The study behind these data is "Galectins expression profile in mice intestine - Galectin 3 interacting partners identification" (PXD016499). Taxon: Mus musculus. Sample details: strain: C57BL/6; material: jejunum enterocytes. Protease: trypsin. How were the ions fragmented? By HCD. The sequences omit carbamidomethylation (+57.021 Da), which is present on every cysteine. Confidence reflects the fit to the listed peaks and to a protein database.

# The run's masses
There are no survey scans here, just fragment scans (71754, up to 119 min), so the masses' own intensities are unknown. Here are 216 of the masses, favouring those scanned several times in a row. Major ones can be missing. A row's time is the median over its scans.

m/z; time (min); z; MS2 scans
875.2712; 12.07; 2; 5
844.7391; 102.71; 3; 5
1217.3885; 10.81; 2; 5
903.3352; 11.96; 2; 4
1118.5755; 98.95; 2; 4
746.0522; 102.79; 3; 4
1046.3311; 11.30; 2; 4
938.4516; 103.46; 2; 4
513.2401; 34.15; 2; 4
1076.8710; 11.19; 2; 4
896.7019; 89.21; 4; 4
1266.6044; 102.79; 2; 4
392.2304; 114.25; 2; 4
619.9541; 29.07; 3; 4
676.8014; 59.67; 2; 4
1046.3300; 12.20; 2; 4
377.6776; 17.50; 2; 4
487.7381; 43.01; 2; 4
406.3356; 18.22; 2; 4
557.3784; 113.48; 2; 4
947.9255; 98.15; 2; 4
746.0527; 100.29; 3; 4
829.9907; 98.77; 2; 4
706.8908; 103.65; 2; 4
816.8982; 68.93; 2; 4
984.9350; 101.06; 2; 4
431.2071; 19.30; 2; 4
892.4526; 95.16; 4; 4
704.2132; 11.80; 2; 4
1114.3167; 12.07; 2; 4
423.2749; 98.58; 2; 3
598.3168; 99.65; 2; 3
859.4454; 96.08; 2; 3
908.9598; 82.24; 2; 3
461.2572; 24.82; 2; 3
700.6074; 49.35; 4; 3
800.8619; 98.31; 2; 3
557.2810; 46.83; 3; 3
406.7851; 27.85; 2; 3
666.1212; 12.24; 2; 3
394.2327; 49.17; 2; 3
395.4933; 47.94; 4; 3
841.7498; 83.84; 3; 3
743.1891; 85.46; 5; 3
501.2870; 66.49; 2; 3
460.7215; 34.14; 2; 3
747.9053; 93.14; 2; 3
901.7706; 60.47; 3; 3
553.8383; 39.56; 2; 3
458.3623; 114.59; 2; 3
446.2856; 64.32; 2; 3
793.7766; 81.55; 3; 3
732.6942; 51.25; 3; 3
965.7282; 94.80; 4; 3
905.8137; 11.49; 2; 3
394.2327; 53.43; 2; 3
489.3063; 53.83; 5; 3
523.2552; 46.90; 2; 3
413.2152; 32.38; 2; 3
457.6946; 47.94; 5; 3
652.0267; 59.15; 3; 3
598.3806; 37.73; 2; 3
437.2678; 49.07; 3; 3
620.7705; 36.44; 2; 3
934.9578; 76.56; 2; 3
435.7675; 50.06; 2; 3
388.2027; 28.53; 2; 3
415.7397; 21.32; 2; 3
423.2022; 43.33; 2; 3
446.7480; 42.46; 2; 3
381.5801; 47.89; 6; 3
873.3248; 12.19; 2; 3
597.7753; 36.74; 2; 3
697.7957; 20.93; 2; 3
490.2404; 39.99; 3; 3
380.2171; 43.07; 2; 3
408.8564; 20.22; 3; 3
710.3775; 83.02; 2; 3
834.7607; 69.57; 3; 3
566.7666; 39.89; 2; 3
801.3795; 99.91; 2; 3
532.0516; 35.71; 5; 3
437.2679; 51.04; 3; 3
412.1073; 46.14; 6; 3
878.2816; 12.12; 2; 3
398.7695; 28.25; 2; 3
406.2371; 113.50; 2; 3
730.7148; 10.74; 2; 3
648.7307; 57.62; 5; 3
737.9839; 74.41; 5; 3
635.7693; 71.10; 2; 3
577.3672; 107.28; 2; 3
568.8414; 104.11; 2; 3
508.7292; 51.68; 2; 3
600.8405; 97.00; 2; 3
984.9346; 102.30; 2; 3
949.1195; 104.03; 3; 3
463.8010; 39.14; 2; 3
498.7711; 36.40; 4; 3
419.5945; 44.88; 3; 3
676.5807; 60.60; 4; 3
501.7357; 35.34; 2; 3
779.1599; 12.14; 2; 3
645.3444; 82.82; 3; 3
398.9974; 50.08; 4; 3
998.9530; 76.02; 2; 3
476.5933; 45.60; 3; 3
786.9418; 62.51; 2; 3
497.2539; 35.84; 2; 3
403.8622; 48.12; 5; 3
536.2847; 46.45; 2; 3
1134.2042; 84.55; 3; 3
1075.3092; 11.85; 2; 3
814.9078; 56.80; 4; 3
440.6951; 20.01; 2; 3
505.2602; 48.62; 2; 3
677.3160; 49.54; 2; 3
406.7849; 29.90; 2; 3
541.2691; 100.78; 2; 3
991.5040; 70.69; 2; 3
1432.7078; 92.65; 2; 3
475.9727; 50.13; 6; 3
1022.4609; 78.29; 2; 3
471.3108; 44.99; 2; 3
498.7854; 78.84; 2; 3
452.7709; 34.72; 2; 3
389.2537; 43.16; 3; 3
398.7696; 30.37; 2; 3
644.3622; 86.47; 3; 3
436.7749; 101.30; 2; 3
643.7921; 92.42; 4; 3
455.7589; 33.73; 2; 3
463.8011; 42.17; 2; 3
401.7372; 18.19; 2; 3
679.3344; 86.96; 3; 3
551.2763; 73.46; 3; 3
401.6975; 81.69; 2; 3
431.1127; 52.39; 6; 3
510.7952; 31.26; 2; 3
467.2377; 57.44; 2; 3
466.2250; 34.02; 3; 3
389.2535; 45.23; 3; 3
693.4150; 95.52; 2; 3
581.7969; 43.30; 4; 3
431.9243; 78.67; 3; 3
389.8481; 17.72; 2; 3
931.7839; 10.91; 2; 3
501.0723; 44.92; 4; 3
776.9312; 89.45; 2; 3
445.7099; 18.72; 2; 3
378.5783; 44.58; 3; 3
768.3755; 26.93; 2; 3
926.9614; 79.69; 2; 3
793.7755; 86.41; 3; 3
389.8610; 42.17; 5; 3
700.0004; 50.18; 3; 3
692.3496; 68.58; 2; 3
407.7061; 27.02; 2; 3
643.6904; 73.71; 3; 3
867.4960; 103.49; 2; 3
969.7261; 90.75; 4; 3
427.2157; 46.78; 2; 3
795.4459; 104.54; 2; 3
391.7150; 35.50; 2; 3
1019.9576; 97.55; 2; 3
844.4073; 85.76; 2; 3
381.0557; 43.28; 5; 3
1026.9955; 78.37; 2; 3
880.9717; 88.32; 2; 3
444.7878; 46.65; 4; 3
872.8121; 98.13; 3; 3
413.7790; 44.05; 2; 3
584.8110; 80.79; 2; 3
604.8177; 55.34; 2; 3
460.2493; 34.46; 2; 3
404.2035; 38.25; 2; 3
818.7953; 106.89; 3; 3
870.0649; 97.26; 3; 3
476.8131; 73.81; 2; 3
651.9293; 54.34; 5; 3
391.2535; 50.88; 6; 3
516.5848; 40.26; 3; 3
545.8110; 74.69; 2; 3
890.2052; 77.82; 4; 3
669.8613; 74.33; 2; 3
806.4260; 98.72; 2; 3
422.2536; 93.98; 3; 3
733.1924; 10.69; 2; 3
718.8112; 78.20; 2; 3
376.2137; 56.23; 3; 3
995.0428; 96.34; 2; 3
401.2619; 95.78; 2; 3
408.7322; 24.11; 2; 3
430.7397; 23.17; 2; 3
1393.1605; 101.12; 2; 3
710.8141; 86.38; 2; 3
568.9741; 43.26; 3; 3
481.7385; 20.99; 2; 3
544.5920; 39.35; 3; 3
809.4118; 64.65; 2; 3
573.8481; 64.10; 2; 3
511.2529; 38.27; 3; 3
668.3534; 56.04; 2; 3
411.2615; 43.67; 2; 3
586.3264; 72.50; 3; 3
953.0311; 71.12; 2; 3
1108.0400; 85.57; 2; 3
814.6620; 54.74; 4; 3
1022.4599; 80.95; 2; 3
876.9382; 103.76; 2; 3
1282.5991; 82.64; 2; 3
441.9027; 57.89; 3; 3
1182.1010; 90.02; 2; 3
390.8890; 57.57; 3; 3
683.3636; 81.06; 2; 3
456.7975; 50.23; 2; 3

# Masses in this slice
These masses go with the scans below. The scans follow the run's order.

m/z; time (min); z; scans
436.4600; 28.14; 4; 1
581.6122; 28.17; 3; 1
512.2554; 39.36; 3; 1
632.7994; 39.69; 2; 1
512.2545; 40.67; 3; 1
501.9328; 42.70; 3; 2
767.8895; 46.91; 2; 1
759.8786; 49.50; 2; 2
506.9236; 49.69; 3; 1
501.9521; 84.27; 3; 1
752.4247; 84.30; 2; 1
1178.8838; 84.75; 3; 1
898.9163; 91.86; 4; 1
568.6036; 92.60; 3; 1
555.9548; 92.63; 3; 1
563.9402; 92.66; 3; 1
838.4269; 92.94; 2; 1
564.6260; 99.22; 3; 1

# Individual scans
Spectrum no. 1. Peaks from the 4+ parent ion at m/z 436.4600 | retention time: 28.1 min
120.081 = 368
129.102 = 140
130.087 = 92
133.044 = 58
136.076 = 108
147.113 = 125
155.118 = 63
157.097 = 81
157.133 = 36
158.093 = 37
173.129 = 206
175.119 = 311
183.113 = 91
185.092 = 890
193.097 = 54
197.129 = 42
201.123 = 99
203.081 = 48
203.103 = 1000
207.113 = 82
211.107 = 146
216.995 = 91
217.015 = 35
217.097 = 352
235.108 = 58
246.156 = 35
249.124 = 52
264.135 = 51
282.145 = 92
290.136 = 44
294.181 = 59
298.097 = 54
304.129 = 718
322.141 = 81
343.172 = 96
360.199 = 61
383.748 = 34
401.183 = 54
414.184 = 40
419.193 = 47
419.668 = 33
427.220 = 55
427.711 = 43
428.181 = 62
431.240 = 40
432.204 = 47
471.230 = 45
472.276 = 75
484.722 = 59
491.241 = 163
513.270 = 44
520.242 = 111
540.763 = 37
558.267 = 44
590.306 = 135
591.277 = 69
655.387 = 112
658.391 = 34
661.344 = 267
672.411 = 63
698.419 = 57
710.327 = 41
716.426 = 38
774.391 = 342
ID: RADQSCHLAICHFK - secure, 99%
Fragment annotation: 120.081 immonium F, 129.102 y1-H2O, 130.087 y1-NH3, 133.044 immonium C(cam), 147.113 y1, 294.181 y2, 343.172 b3, 419.668 b7-NH3 2+, 428.181 b7 2+, 431.240 y3, 432.204 prec-NH3 4+, 471.230 b4, 484.722 b8 2+, 513.270 y8 2+, 520.242 b9 2+, 558.267 b5, 591.277 y4

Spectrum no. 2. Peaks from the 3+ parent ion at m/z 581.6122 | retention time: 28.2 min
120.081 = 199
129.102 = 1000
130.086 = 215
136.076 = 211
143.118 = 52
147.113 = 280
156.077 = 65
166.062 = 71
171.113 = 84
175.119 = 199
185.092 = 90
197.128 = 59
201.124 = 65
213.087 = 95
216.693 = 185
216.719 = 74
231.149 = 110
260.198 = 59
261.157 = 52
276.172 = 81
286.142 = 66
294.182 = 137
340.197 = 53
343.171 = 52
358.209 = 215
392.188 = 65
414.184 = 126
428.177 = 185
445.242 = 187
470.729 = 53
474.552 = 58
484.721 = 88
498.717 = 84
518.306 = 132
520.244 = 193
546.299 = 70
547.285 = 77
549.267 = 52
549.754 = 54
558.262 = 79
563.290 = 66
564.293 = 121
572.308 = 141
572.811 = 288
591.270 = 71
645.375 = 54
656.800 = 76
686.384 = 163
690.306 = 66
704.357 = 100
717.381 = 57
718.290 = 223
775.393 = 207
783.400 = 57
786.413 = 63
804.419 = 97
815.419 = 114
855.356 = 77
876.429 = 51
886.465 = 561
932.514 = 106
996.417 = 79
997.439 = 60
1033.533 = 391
The same neutral mass as scan 1, at another charge and at about the same time. Shared peaks include that scan's b3, b5, b7 2+, b8 2+, b9 2+, y1, y2 and y4.
ID: RADQSCHLAICHFK - secure, 99%
Fragment annotation: 120.081 immonium F, 129.102 y1-H2O, 130.086 y1-NH3, 147.113 y1, 294.182 y2, 343.171 b3, 428.177 b7 2+, 484.721 b8 2+, 520.244 b9 2+, 558.262 b5, 591.270 y4, 656.800 b11 2+, 704.357 y5, 718.290 b6, 775.393 y6, 855.356 b7
Probably co-isolated: KFAELQSPNK (2+), giving 261.157 y2, 276.172 b2, 358.209 y3, 445.242 y4, 686.384 y6, 886.465 y8, 1033.533 y9

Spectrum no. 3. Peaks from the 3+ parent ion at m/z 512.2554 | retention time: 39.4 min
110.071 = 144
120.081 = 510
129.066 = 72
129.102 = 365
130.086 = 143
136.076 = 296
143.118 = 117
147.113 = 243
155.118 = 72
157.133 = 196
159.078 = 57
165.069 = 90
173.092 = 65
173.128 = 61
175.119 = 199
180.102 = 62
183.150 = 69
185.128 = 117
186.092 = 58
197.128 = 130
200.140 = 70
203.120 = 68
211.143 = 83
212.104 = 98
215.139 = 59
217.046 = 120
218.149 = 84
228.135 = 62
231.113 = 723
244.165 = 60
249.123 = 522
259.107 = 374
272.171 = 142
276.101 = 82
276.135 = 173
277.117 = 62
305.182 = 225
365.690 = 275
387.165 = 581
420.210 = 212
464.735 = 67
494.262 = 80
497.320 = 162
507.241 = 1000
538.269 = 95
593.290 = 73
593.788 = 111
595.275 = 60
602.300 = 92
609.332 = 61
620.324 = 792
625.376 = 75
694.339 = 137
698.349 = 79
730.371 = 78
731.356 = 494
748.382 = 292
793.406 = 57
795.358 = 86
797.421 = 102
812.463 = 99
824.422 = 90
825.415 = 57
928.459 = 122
ID: ALM(ox)QFMGDQPKPR - secure, 99%
Fragment annotation: 120.081 immonium F, 157.133 a2, 175.119 y1, 185.128 b2, 272.171 y2, 464.735 y8 2+, 497.320 y4, 538.269 y9 2+, 593.290 y10-H2O 2+, 593.788 y10-NH3 2+, 602.300 y10 2+, 625.376 y5, 731.356 b7-CH4SO, 795.358 b7, 797.421 y7, 928.459 y8
Probably co-isolated: EFQLSDSAK (2+), giving 147.113 y1, 218.149 y2, 277.117 b2, 305.182 y3, 420.210 y4, 507.241 y5, 620.324 y6, 748.382 y7

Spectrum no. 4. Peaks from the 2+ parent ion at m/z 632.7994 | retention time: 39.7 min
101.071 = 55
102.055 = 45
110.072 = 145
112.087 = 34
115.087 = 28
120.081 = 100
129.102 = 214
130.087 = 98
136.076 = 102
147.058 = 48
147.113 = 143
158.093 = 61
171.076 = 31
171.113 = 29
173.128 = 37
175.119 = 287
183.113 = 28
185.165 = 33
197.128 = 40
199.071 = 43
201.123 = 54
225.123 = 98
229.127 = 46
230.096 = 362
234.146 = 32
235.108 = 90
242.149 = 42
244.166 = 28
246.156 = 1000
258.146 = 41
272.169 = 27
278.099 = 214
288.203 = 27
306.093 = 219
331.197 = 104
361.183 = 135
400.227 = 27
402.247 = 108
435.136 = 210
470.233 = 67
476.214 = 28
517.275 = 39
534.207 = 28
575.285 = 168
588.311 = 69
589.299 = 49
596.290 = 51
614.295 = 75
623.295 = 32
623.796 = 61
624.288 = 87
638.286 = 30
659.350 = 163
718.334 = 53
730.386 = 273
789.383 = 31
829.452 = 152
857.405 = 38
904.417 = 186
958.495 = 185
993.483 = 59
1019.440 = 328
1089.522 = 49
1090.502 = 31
ID: DFQRELDDAR - secure, 99%
Fragment annotation: 101.071 immonium Q, 102.055 immonium E, 112.087 immonium R-NH3, 120.081 immonium F, 158.093 y1-NH3, 175.119 y1, 229.127 y2-NH3, 235.108 a2, 246.156 y2, 361.183 y3, 476.214 y4, 575.285 y9 2+, 589.299 y5, 623.796 prec-H2O 2+, 624.288 prec-NH3 2+, 718.334 y6, 789.383 b6, 857.405 y7-NH3, 904.417 b7, 1019.440 b8

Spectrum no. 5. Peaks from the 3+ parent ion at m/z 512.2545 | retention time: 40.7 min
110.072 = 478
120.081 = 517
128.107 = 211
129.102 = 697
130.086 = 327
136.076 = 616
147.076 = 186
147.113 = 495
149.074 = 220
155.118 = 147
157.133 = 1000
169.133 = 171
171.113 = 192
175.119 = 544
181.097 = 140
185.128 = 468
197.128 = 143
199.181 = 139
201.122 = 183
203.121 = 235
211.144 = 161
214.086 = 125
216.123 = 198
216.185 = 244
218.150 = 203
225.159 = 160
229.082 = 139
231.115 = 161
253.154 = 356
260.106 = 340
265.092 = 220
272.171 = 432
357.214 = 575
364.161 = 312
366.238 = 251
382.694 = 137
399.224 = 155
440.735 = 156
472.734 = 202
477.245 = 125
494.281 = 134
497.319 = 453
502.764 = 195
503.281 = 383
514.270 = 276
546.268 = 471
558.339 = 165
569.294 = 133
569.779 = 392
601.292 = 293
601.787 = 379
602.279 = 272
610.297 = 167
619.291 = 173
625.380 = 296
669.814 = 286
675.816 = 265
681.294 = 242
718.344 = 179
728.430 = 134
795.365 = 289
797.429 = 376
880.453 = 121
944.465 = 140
Same precursor as scan 3. A modification may sit on another residue here, which would move the fragments between the two sites. The peaks in common include that scan's b2, y1, y2, y4, y5 and y7.
ID: ALMQFM(ox)GDQPKPR - secure, 99%
Fragment annotation: 120.081 immonium F, 157.133 a2, 175.119 y1, 185.128 b2, 272.171 y2, 440.735 y8-CH4SO 2+, 472.734 y8 2+, 497.319 y4, 514.270 y9-CH4SO 2+, 546.268 y9 2+, 601.292 y10-H2O 2+, 601.787 y10-NH3 2+, 610.297 y10 2+, 625.380 y5, 675.816 y11 2+, 797.429 y7, 944.465 y8

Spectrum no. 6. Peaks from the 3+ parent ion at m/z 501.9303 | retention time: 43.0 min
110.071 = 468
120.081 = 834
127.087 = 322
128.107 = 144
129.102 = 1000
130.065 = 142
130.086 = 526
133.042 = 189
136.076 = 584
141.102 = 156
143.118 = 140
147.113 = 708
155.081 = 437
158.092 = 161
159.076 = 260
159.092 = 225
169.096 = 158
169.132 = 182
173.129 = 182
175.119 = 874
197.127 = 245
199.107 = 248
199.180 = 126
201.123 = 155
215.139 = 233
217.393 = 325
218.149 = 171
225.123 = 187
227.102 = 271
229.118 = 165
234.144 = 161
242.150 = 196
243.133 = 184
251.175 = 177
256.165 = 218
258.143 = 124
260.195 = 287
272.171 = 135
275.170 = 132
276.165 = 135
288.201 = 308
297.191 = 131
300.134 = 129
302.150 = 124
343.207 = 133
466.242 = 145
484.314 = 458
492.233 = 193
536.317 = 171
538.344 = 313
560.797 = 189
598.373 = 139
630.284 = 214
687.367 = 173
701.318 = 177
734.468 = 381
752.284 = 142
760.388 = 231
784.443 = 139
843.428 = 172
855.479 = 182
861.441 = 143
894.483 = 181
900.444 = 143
ID: GPAGTPECPVLIHR - probable, 90%
Fragment annotation: 110.071 immonium H, 127.087 a2, 133.042 immonium C(cam), 155.081 b2, 158.092 y1-NH3, 175.119 y1, 538.344 y4, 560.797 y9 2+, 734.468 y6, 894.483 y7

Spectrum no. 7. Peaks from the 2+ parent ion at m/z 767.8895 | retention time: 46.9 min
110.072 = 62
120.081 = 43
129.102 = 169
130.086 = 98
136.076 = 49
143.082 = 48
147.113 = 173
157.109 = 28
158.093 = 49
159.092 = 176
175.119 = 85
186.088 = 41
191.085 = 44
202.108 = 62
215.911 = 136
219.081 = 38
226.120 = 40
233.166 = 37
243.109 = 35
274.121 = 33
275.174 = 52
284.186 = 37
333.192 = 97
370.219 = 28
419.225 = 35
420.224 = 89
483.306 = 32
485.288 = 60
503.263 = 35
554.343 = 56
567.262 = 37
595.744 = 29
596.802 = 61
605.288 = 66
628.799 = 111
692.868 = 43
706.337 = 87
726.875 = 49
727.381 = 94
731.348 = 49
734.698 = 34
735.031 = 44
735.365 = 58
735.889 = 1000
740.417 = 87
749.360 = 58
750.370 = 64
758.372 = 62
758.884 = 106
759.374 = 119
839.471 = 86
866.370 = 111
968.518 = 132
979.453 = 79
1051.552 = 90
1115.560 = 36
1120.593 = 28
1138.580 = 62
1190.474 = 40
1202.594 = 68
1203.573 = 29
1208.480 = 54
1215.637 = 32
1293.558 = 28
ID: RNVLAGEVEM(ox)SWK - secure, 99%
Fragment annotation: 129.102 y1-H2O, 130.086 y1-NH3, 147.113 y1, 159.092 immonium W, 333.192 y2, 370.219 b3, 420.224 y3, 483.306 b4, 503.263 y4-CH4SO, 554.343 b5, 567.262 y4, 735.889 prec-CH4SO 2+, 740.417 b7, 758.884 prec-H2O 2+, 759.374 prec-NH3 2+, 839.471 b8, 968.518 b9, 1051.552 b10-CH4SO, 1115.560 b10, 1202.594 b11

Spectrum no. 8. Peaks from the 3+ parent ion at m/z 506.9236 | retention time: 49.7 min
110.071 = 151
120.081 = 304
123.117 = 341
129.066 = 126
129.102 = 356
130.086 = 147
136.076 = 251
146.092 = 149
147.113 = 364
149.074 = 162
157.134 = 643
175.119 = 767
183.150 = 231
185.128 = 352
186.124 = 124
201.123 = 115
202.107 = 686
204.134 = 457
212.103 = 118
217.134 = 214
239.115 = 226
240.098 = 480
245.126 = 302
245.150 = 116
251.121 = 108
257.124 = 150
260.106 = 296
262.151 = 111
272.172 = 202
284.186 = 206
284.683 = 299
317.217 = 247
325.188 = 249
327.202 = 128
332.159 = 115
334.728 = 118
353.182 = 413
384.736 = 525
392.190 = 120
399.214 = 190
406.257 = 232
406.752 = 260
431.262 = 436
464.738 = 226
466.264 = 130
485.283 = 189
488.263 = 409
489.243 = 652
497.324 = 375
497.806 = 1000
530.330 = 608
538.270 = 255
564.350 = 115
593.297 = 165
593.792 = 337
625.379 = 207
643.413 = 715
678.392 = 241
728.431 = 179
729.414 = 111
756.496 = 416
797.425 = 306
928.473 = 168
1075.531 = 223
Relative to scan 5, this peptide measures about 15.99 Da lighter. Recurring here: scan 5's b2, y1, y2, y4, y5 and y7. Shifted by that mass, divided by the ion's charge: scan 5's y8 to 928.473, y8 2+ to 464.738, y9 2+ to 538.270.
ID: ALMQFMGDQPKPR - secure, 99%
Fragment annotation: 120.081 immonium F, 157.134 a2, 175.119 y1, 185.128 b2, 272.172 y2, 399.214 y7 2+, 464.738 y8 2+, 497.324 y4, 538.270 y9 2+, 593.297 y10-H2O 2+, 593.792 y10-NH3 2+, 625.379 y5, 797.425 y7, 928.473 y8, 1075.531 y9

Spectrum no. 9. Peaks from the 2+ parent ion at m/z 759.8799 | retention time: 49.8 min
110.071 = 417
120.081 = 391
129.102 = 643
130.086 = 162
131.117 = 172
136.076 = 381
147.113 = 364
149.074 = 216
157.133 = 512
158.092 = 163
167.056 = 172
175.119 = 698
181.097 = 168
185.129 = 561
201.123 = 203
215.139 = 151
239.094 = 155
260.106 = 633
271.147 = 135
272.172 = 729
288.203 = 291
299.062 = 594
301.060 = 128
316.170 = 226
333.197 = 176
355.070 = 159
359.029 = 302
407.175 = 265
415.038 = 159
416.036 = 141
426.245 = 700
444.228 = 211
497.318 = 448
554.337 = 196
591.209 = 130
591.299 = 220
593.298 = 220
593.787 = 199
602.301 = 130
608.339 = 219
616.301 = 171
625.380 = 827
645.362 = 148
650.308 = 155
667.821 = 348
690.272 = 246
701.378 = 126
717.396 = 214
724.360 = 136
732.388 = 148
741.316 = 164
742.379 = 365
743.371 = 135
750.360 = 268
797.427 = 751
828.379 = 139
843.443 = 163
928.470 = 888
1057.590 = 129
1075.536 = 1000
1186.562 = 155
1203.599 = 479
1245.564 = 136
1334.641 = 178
The same neutral mass as scan 8, at another charge and at about the same time. The peaks in common include that scan's b2, y1, y2, y4, y5, y7, y8 and y9.
ID: ALMQFMGDQPKPR - secure, 99%
Fragment annotation: 120.081 immonium F, 157.133 a2, 158.092 y1-NH3, 175.119 y1, 185.129 b2, 260.106 int MQ, 272.172 y2, 316.170 b3, 407.175 int MQF, 444.228 b4, 497.318 y4, 591.299 b5, 593.298 y10-H2O 2+, 593.787 y10-NH3 2+, 602.301 y10 2+, 625.380 y5, 667.821 y11 2+, 724.360 y12 2+, 797.427 y7, 928.470 y8, 1075.536 y9, 1186.562 y10-NH3, 1203.599 y10, 1334.641 y11

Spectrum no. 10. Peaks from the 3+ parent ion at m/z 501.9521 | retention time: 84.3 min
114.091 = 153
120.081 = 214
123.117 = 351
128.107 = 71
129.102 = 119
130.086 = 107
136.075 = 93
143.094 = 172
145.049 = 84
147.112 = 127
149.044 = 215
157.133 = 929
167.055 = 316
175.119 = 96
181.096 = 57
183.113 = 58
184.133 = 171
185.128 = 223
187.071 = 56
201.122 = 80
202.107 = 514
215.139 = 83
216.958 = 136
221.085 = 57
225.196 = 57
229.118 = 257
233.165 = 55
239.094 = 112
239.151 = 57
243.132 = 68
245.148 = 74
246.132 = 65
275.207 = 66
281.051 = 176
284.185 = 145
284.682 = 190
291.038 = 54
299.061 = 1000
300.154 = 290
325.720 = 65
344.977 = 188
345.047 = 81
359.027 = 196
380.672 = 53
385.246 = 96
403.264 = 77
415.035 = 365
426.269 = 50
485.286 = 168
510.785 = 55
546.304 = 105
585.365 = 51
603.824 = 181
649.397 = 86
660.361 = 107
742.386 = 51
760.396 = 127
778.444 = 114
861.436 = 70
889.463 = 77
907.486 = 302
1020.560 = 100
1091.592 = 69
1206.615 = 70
ID: AIIDAIEEFVQKK - secure, 99%
Fragment annotation: 120.081 immonium F, 129.102 y1-H2O, 130.086 y1-NH3, 147.112 y1, 157.133 a2, 185.128 b2, 275.207 y2, 300.154 int IDA, 403.264 y3, 510.785 y8 2+, 546.304 y9 2+, 603.824 y10 2+, 649.397 y5, 660.361 y11 2+, 778.444 y6, 889.463 y7-H2O, 907.486 y7, 1020.560 y8, 1091.592 y9, 1206.615 y10

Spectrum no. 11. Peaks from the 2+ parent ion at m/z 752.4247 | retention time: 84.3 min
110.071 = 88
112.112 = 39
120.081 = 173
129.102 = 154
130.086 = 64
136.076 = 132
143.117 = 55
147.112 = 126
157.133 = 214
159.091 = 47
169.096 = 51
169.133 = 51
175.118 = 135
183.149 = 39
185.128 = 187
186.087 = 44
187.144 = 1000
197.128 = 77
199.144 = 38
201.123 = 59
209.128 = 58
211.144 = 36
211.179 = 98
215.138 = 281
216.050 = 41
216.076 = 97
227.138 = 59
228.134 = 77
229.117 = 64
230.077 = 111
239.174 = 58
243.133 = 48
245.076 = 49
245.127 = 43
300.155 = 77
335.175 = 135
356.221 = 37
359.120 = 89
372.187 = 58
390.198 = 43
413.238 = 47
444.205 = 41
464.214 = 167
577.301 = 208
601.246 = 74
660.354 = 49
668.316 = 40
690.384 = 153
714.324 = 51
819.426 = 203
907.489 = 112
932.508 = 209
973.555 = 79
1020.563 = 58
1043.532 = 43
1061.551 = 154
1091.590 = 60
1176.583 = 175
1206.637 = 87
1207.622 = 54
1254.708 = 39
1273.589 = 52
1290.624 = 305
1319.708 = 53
Same neutral mass as scan 10, in a different charge state and at about the same time. Shared peaks include that scan's b2, y1, y7, y8, y9, y10 and y11 2+.
ID: AIIDAIEEFVQKK - secure, 99%
Fragment annotation: 120.081 immonium F, 129.102 y1-H2O, 130.086 y1-NH3, 147.112 y1, 157.133 a2, 185.128 b2, 413.238 b4, 660.354 y11 2+, 907.489 y7, 1020.563 y8, 1091.590 y9, 1206.637 y10, 1319.708 y11
Probably co-isolated: TLNDELEIIEGMK (2+), giving 215.138 b2, 335.175 y3, 444.205 b4, 464.214 y4, 577.301 y5, 690.384 y6, 819.426 y7, 932.508 y8, 1061.551 y9, 1176.583 y10, 1290.624 y11

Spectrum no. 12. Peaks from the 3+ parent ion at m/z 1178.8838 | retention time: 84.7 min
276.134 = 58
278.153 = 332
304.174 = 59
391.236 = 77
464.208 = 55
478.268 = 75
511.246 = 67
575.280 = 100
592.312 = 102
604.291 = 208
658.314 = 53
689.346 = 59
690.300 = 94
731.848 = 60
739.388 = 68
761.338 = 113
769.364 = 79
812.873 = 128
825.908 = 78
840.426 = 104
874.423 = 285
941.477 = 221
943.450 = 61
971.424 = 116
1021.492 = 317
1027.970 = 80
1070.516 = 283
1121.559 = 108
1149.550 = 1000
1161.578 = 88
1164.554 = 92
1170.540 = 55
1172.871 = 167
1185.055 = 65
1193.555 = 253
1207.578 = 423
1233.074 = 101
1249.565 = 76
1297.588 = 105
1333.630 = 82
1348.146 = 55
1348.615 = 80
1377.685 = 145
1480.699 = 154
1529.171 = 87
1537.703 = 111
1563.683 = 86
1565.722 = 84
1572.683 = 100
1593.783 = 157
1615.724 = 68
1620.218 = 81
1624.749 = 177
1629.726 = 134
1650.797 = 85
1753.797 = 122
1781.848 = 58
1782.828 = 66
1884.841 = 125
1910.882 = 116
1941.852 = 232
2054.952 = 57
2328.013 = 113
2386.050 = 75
ID: FRCPEALFQPSFLGMESCGIHETTFNSIMK - secure, 99%
Fragment annotation: 276.134 int FQ, 278.153 y2, 304.174 b2, 391.236 y3, 464.208 b3, 478.268 y4, 511.246 b8 2+, 575.280 b9 2+, 592.312 y5, 604.291 y10 2+, 658.314 b11-H2O 2+, 689.346 y12 2+, 690.300 b5, 731.848 b12-H2O 2+, 739.388 y6, 761.338 b6, 769.364 y13 2+, 812.873 y14 2+, 825.908 b14 2+, 840.426 y7, 874.423 b7, 941.477 y8, 971.424 y17 2+, 1021.492 b8, 1027.970 y18 2+, 1070.516 y9, 1121.559 a9, 1149.550 b9, 1172.871 prec-H2O 3+, 1193.555 y21 2+, 1207.578 y10, 1233.074 b21 2+, 1297.588 b22 2+, 1333.630 b11, 1377.685 y12, 1480.699 b12, 1529.171 b26 2+, 1537.703 y13, 1563.683 b27-H2O 2+, 1572.683 b27 2+, 1593.783 b13, 1620.218 b28-H2O 2+, 1624.749 y14, 1650.797 b14, 1753.797 y15, 1781.848 b15, 1884.841 y16, 1910.882 b16, 1941.852 y17, 2054.952 y18, 2386.050 y21

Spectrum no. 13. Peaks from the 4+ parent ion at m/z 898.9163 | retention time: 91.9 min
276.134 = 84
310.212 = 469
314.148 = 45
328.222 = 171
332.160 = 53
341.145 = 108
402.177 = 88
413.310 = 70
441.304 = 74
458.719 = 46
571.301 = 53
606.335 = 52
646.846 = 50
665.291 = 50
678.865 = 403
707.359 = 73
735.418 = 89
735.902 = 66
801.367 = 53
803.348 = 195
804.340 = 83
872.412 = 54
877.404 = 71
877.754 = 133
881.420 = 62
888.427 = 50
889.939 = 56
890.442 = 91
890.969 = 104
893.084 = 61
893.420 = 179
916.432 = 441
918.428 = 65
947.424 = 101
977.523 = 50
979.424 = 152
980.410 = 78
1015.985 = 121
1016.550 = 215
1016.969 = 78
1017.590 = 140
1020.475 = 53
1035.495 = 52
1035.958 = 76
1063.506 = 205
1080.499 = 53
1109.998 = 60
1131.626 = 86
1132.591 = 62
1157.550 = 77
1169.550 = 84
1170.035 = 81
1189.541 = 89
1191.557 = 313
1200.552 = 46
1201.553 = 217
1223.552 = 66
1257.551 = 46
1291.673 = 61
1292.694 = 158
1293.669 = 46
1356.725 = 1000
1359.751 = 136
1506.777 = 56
ID: no confident match

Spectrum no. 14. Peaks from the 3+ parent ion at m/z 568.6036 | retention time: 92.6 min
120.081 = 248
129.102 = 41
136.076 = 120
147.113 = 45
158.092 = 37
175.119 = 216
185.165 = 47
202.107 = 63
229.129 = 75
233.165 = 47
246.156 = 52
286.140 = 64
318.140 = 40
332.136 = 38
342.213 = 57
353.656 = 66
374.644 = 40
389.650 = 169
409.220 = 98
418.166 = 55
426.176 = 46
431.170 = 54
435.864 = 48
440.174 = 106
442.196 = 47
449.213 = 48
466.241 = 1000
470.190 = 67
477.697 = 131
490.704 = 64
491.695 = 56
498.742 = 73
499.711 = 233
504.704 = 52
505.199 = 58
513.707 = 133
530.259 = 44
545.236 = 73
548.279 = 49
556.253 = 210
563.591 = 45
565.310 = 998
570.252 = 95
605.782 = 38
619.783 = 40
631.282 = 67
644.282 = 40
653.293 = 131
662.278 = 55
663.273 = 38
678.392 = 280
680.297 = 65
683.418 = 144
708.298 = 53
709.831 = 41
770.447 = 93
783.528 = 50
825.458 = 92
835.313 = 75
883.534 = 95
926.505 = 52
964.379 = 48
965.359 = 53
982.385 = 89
ID: DGLLPEDTFIVGYAR plus a calcium ion in place of two protons (+37.947 Da), site not determined - probable, 90%
Fragment annotation: 120.081 immonium F, 136.076 immonium Y, 158.092 y1-NH3, 175.119 y1, 229.129 y2-NH3, 246.156 y2, 286.140 b3, 409.220 y3, 449.213 y4-NH3, 466.241 y4, 530.259 y14 3+, 548.279 y5-NH3, 565.310 y5, 644.282 y11-H2O 2+, 653.293 y11 2+, 678.392 y6, 709.831 y12 2+, 825.458 y7, 926.505 y8

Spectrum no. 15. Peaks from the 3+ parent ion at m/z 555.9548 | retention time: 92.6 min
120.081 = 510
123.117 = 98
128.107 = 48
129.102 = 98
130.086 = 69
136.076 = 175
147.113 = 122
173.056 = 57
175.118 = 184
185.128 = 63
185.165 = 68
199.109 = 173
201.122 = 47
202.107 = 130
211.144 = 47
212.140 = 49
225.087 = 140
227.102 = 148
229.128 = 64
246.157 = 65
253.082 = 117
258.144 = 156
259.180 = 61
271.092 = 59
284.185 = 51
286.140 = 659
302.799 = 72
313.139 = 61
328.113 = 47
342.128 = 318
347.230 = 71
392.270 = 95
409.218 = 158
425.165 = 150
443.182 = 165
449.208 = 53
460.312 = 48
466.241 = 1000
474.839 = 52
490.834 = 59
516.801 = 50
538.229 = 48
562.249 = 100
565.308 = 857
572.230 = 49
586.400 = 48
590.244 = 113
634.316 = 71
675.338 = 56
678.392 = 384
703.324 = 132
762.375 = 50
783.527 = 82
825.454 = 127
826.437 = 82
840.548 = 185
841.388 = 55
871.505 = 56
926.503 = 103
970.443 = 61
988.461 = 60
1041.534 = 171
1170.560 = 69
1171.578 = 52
Against scan 14, this peptide measures about 37.95 Da lighter. Shared peaks include that scan's y1, y2, y3, y4, y5, y6, y7 and y8. Moved by the same mass, divided by the ion's charge: that scan's y11 2+ to 634.316.
ID: DGLLPEDTFIVGYAR - secure, 99%
Fragment annotation: 120.081 immonium F, 136.076 immonium Y, 173.056 b2, 175.118 y1, 199.109 int PE-CO, 211.144 int LP, 227.102 int PE, 229.128 y2-NH3, 246.157 y2, 258.144 a3, 286.140 b3, 342.128 int PED, 409.218 y3, 449.208 y4-NH3, 466.241 y4, 565.308 y5, 590.244 int PEDTF, 634.316 y11 2+, 678.392 y6, 703.324 int PEDTFI, 825.454 y7, 841.388 b8, 926.503 y8, 970.443 b9-H2O, 988.461 b9, 1041.534 y9, 1170.560 y10

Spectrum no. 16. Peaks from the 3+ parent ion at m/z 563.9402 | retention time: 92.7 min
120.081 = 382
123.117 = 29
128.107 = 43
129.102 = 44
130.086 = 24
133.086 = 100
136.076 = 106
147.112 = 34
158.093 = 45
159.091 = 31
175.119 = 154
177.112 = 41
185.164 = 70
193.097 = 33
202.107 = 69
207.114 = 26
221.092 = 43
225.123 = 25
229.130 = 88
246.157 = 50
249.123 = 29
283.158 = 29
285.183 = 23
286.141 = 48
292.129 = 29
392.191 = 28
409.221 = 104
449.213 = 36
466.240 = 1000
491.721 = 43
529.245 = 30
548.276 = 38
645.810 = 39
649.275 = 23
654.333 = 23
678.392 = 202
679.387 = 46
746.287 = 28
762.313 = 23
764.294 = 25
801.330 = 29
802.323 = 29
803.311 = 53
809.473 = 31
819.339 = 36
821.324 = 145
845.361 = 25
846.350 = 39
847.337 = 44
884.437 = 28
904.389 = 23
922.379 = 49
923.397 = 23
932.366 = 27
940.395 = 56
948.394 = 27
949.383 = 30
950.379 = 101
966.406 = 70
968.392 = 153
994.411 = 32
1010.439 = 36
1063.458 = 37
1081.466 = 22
Against scan 15, the neutral mass is about 23.96 Da heavier. The peaks in common include that scan's b3, y1, y2, y3, y4 and y6.
ID: DGLLPEDTFIVGYAR with an aluminium ion in place of three protons (+23.958 Da) (unlocalised) - probable, 90%
Fragment annotation: 120.081 immonium F, 136.076 immonium Y, 158.093 y1-NH3, 175.119 y1, 193.097 int GY-CO, 221.092 int GY, 229.130 y2-NH3, 246.157 y2, 249.123 int TF, 283.158 y5 2+, 286.141 b3, 292.129 int GYA, 392.191 y3-NH3, 409.221 y3, 449.213 y4-NH3, 466.240 y4, 548.276 y5-NH3, 649.275 b6, 678.392 y6, 746.287 b7-H2O, 764.294 b7, 847.337 b8-H2O, 994.411 b9-H2O

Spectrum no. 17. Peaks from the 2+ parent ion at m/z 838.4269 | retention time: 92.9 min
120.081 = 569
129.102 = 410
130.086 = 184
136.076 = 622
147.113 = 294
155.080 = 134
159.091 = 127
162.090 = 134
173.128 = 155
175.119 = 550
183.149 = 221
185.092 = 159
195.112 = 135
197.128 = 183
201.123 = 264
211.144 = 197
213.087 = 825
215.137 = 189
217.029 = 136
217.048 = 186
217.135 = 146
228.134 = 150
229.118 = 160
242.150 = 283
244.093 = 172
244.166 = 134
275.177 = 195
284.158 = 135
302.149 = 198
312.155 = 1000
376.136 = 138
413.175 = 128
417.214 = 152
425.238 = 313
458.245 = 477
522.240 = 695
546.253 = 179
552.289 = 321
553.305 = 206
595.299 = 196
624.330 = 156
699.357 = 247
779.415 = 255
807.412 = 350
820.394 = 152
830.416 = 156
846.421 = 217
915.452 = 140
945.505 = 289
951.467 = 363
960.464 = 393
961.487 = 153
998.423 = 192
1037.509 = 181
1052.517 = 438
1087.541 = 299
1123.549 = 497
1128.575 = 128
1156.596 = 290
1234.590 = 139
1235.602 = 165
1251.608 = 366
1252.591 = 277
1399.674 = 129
ID: (+26)-ADVIQATGDAICIFR - probable, 85%
Fragment annotation: 120.081 immonium F, 175.119 y1, 185.092 a2, 213.087 b2, 244.093 int GDA, 284.158 a3, 312.155 b3, 425.238 b4, 553.305 b5, 595.299 y4, 624.330 b6, 779.415 y6, 951.467 y8, 1052.517 y9, 1123.549 y10, 1234.590 y11-NH3, 1235.602 y11-NH3 isotope, 1251.608 y11

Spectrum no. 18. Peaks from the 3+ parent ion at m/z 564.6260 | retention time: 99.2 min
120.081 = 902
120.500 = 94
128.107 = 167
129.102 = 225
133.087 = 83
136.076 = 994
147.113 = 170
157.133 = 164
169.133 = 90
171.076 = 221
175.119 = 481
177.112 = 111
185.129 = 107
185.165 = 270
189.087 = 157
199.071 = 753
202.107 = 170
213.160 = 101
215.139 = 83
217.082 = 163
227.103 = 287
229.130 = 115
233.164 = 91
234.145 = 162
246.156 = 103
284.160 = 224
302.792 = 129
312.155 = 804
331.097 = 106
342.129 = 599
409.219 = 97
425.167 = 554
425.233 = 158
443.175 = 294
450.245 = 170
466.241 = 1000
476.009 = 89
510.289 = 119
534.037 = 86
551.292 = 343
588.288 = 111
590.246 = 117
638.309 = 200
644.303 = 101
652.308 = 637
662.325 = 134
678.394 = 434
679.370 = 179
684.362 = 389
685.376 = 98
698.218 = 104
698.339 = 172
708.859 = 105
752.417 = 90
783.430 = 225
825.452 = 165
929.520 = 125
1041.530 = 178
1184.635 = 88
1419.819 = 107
Compared with scan 15, the neutral mass is about 26.01 Da heavier. The peaks in common include that scan's y1, y2, y3, y4, y6, y7 and y9. Moved by the same mass: scan 15's b2 to 199.071, b3 to 312.155.
ID: (+26)-DGLLPEDTFIVGYAR - probable, 90%
Fragment annotation: 120.081 immonium F, 136.076 immonium Y, 171.076 a2, 175.119 y1, 185.165 int IV-CO, 189.087 int DT-CO, 199.071 b2, 213.160 int IV, 217.082 int DT, 227.103 int PE, 229.130 y2-NH3, 246.156 y2, 284.160 a3, 312.155 b3, 342.129 int PED, 409.219 y3, 425.233 b4, 443.175 int PEDT, 466.241 y4, 590.246 int PEDTF, 678.394 y6, 825.452 y7, 1041.530 y9

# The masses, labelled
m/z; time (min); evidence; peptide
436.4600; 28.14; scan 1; RADQSCHLAICHFK
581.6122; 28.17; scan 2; RADQSCHLAICHFK
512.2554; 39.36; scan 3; ALM(ox)QFMGDQPKPR
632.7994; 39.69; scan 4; DFQRELDDAR
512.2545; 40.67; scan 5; ALMQFM(ox)GDQPKPR
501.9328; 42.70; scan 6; GPAGTPECPVLIHR
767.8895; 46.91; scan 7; RNVLAGEVEM(ox)SWK
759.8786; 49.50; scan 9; ALMQFMGDQPKPR
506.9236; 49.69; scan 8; ALMQFMGDQPKPR
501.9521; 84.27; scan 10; AIIDAIEEFVQKK
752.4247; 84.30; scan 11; AIIDAIEEFVQKK
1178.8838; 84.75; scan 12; FRCPEALFQPSFLGMESCGIHETTFNSIMK
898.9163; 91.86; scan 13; unassigned
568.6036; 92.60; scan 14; DGLLPEDTFIVGYAR and a calcium ion in place of two protons (+37.947 Da), position not fixed by the fragments
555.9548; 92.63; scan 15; DGLLPEDTFIVGYAR
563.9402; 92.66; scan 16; DGLLPEDTFIVGYAR + an aluminium ion in place of three protons (+23.958 Da) (site open)
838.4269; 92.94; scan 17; (+26)-ADVIQATGDAICIFR
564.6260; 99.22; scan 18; (+26)-DGLLPEDTFIVGYAR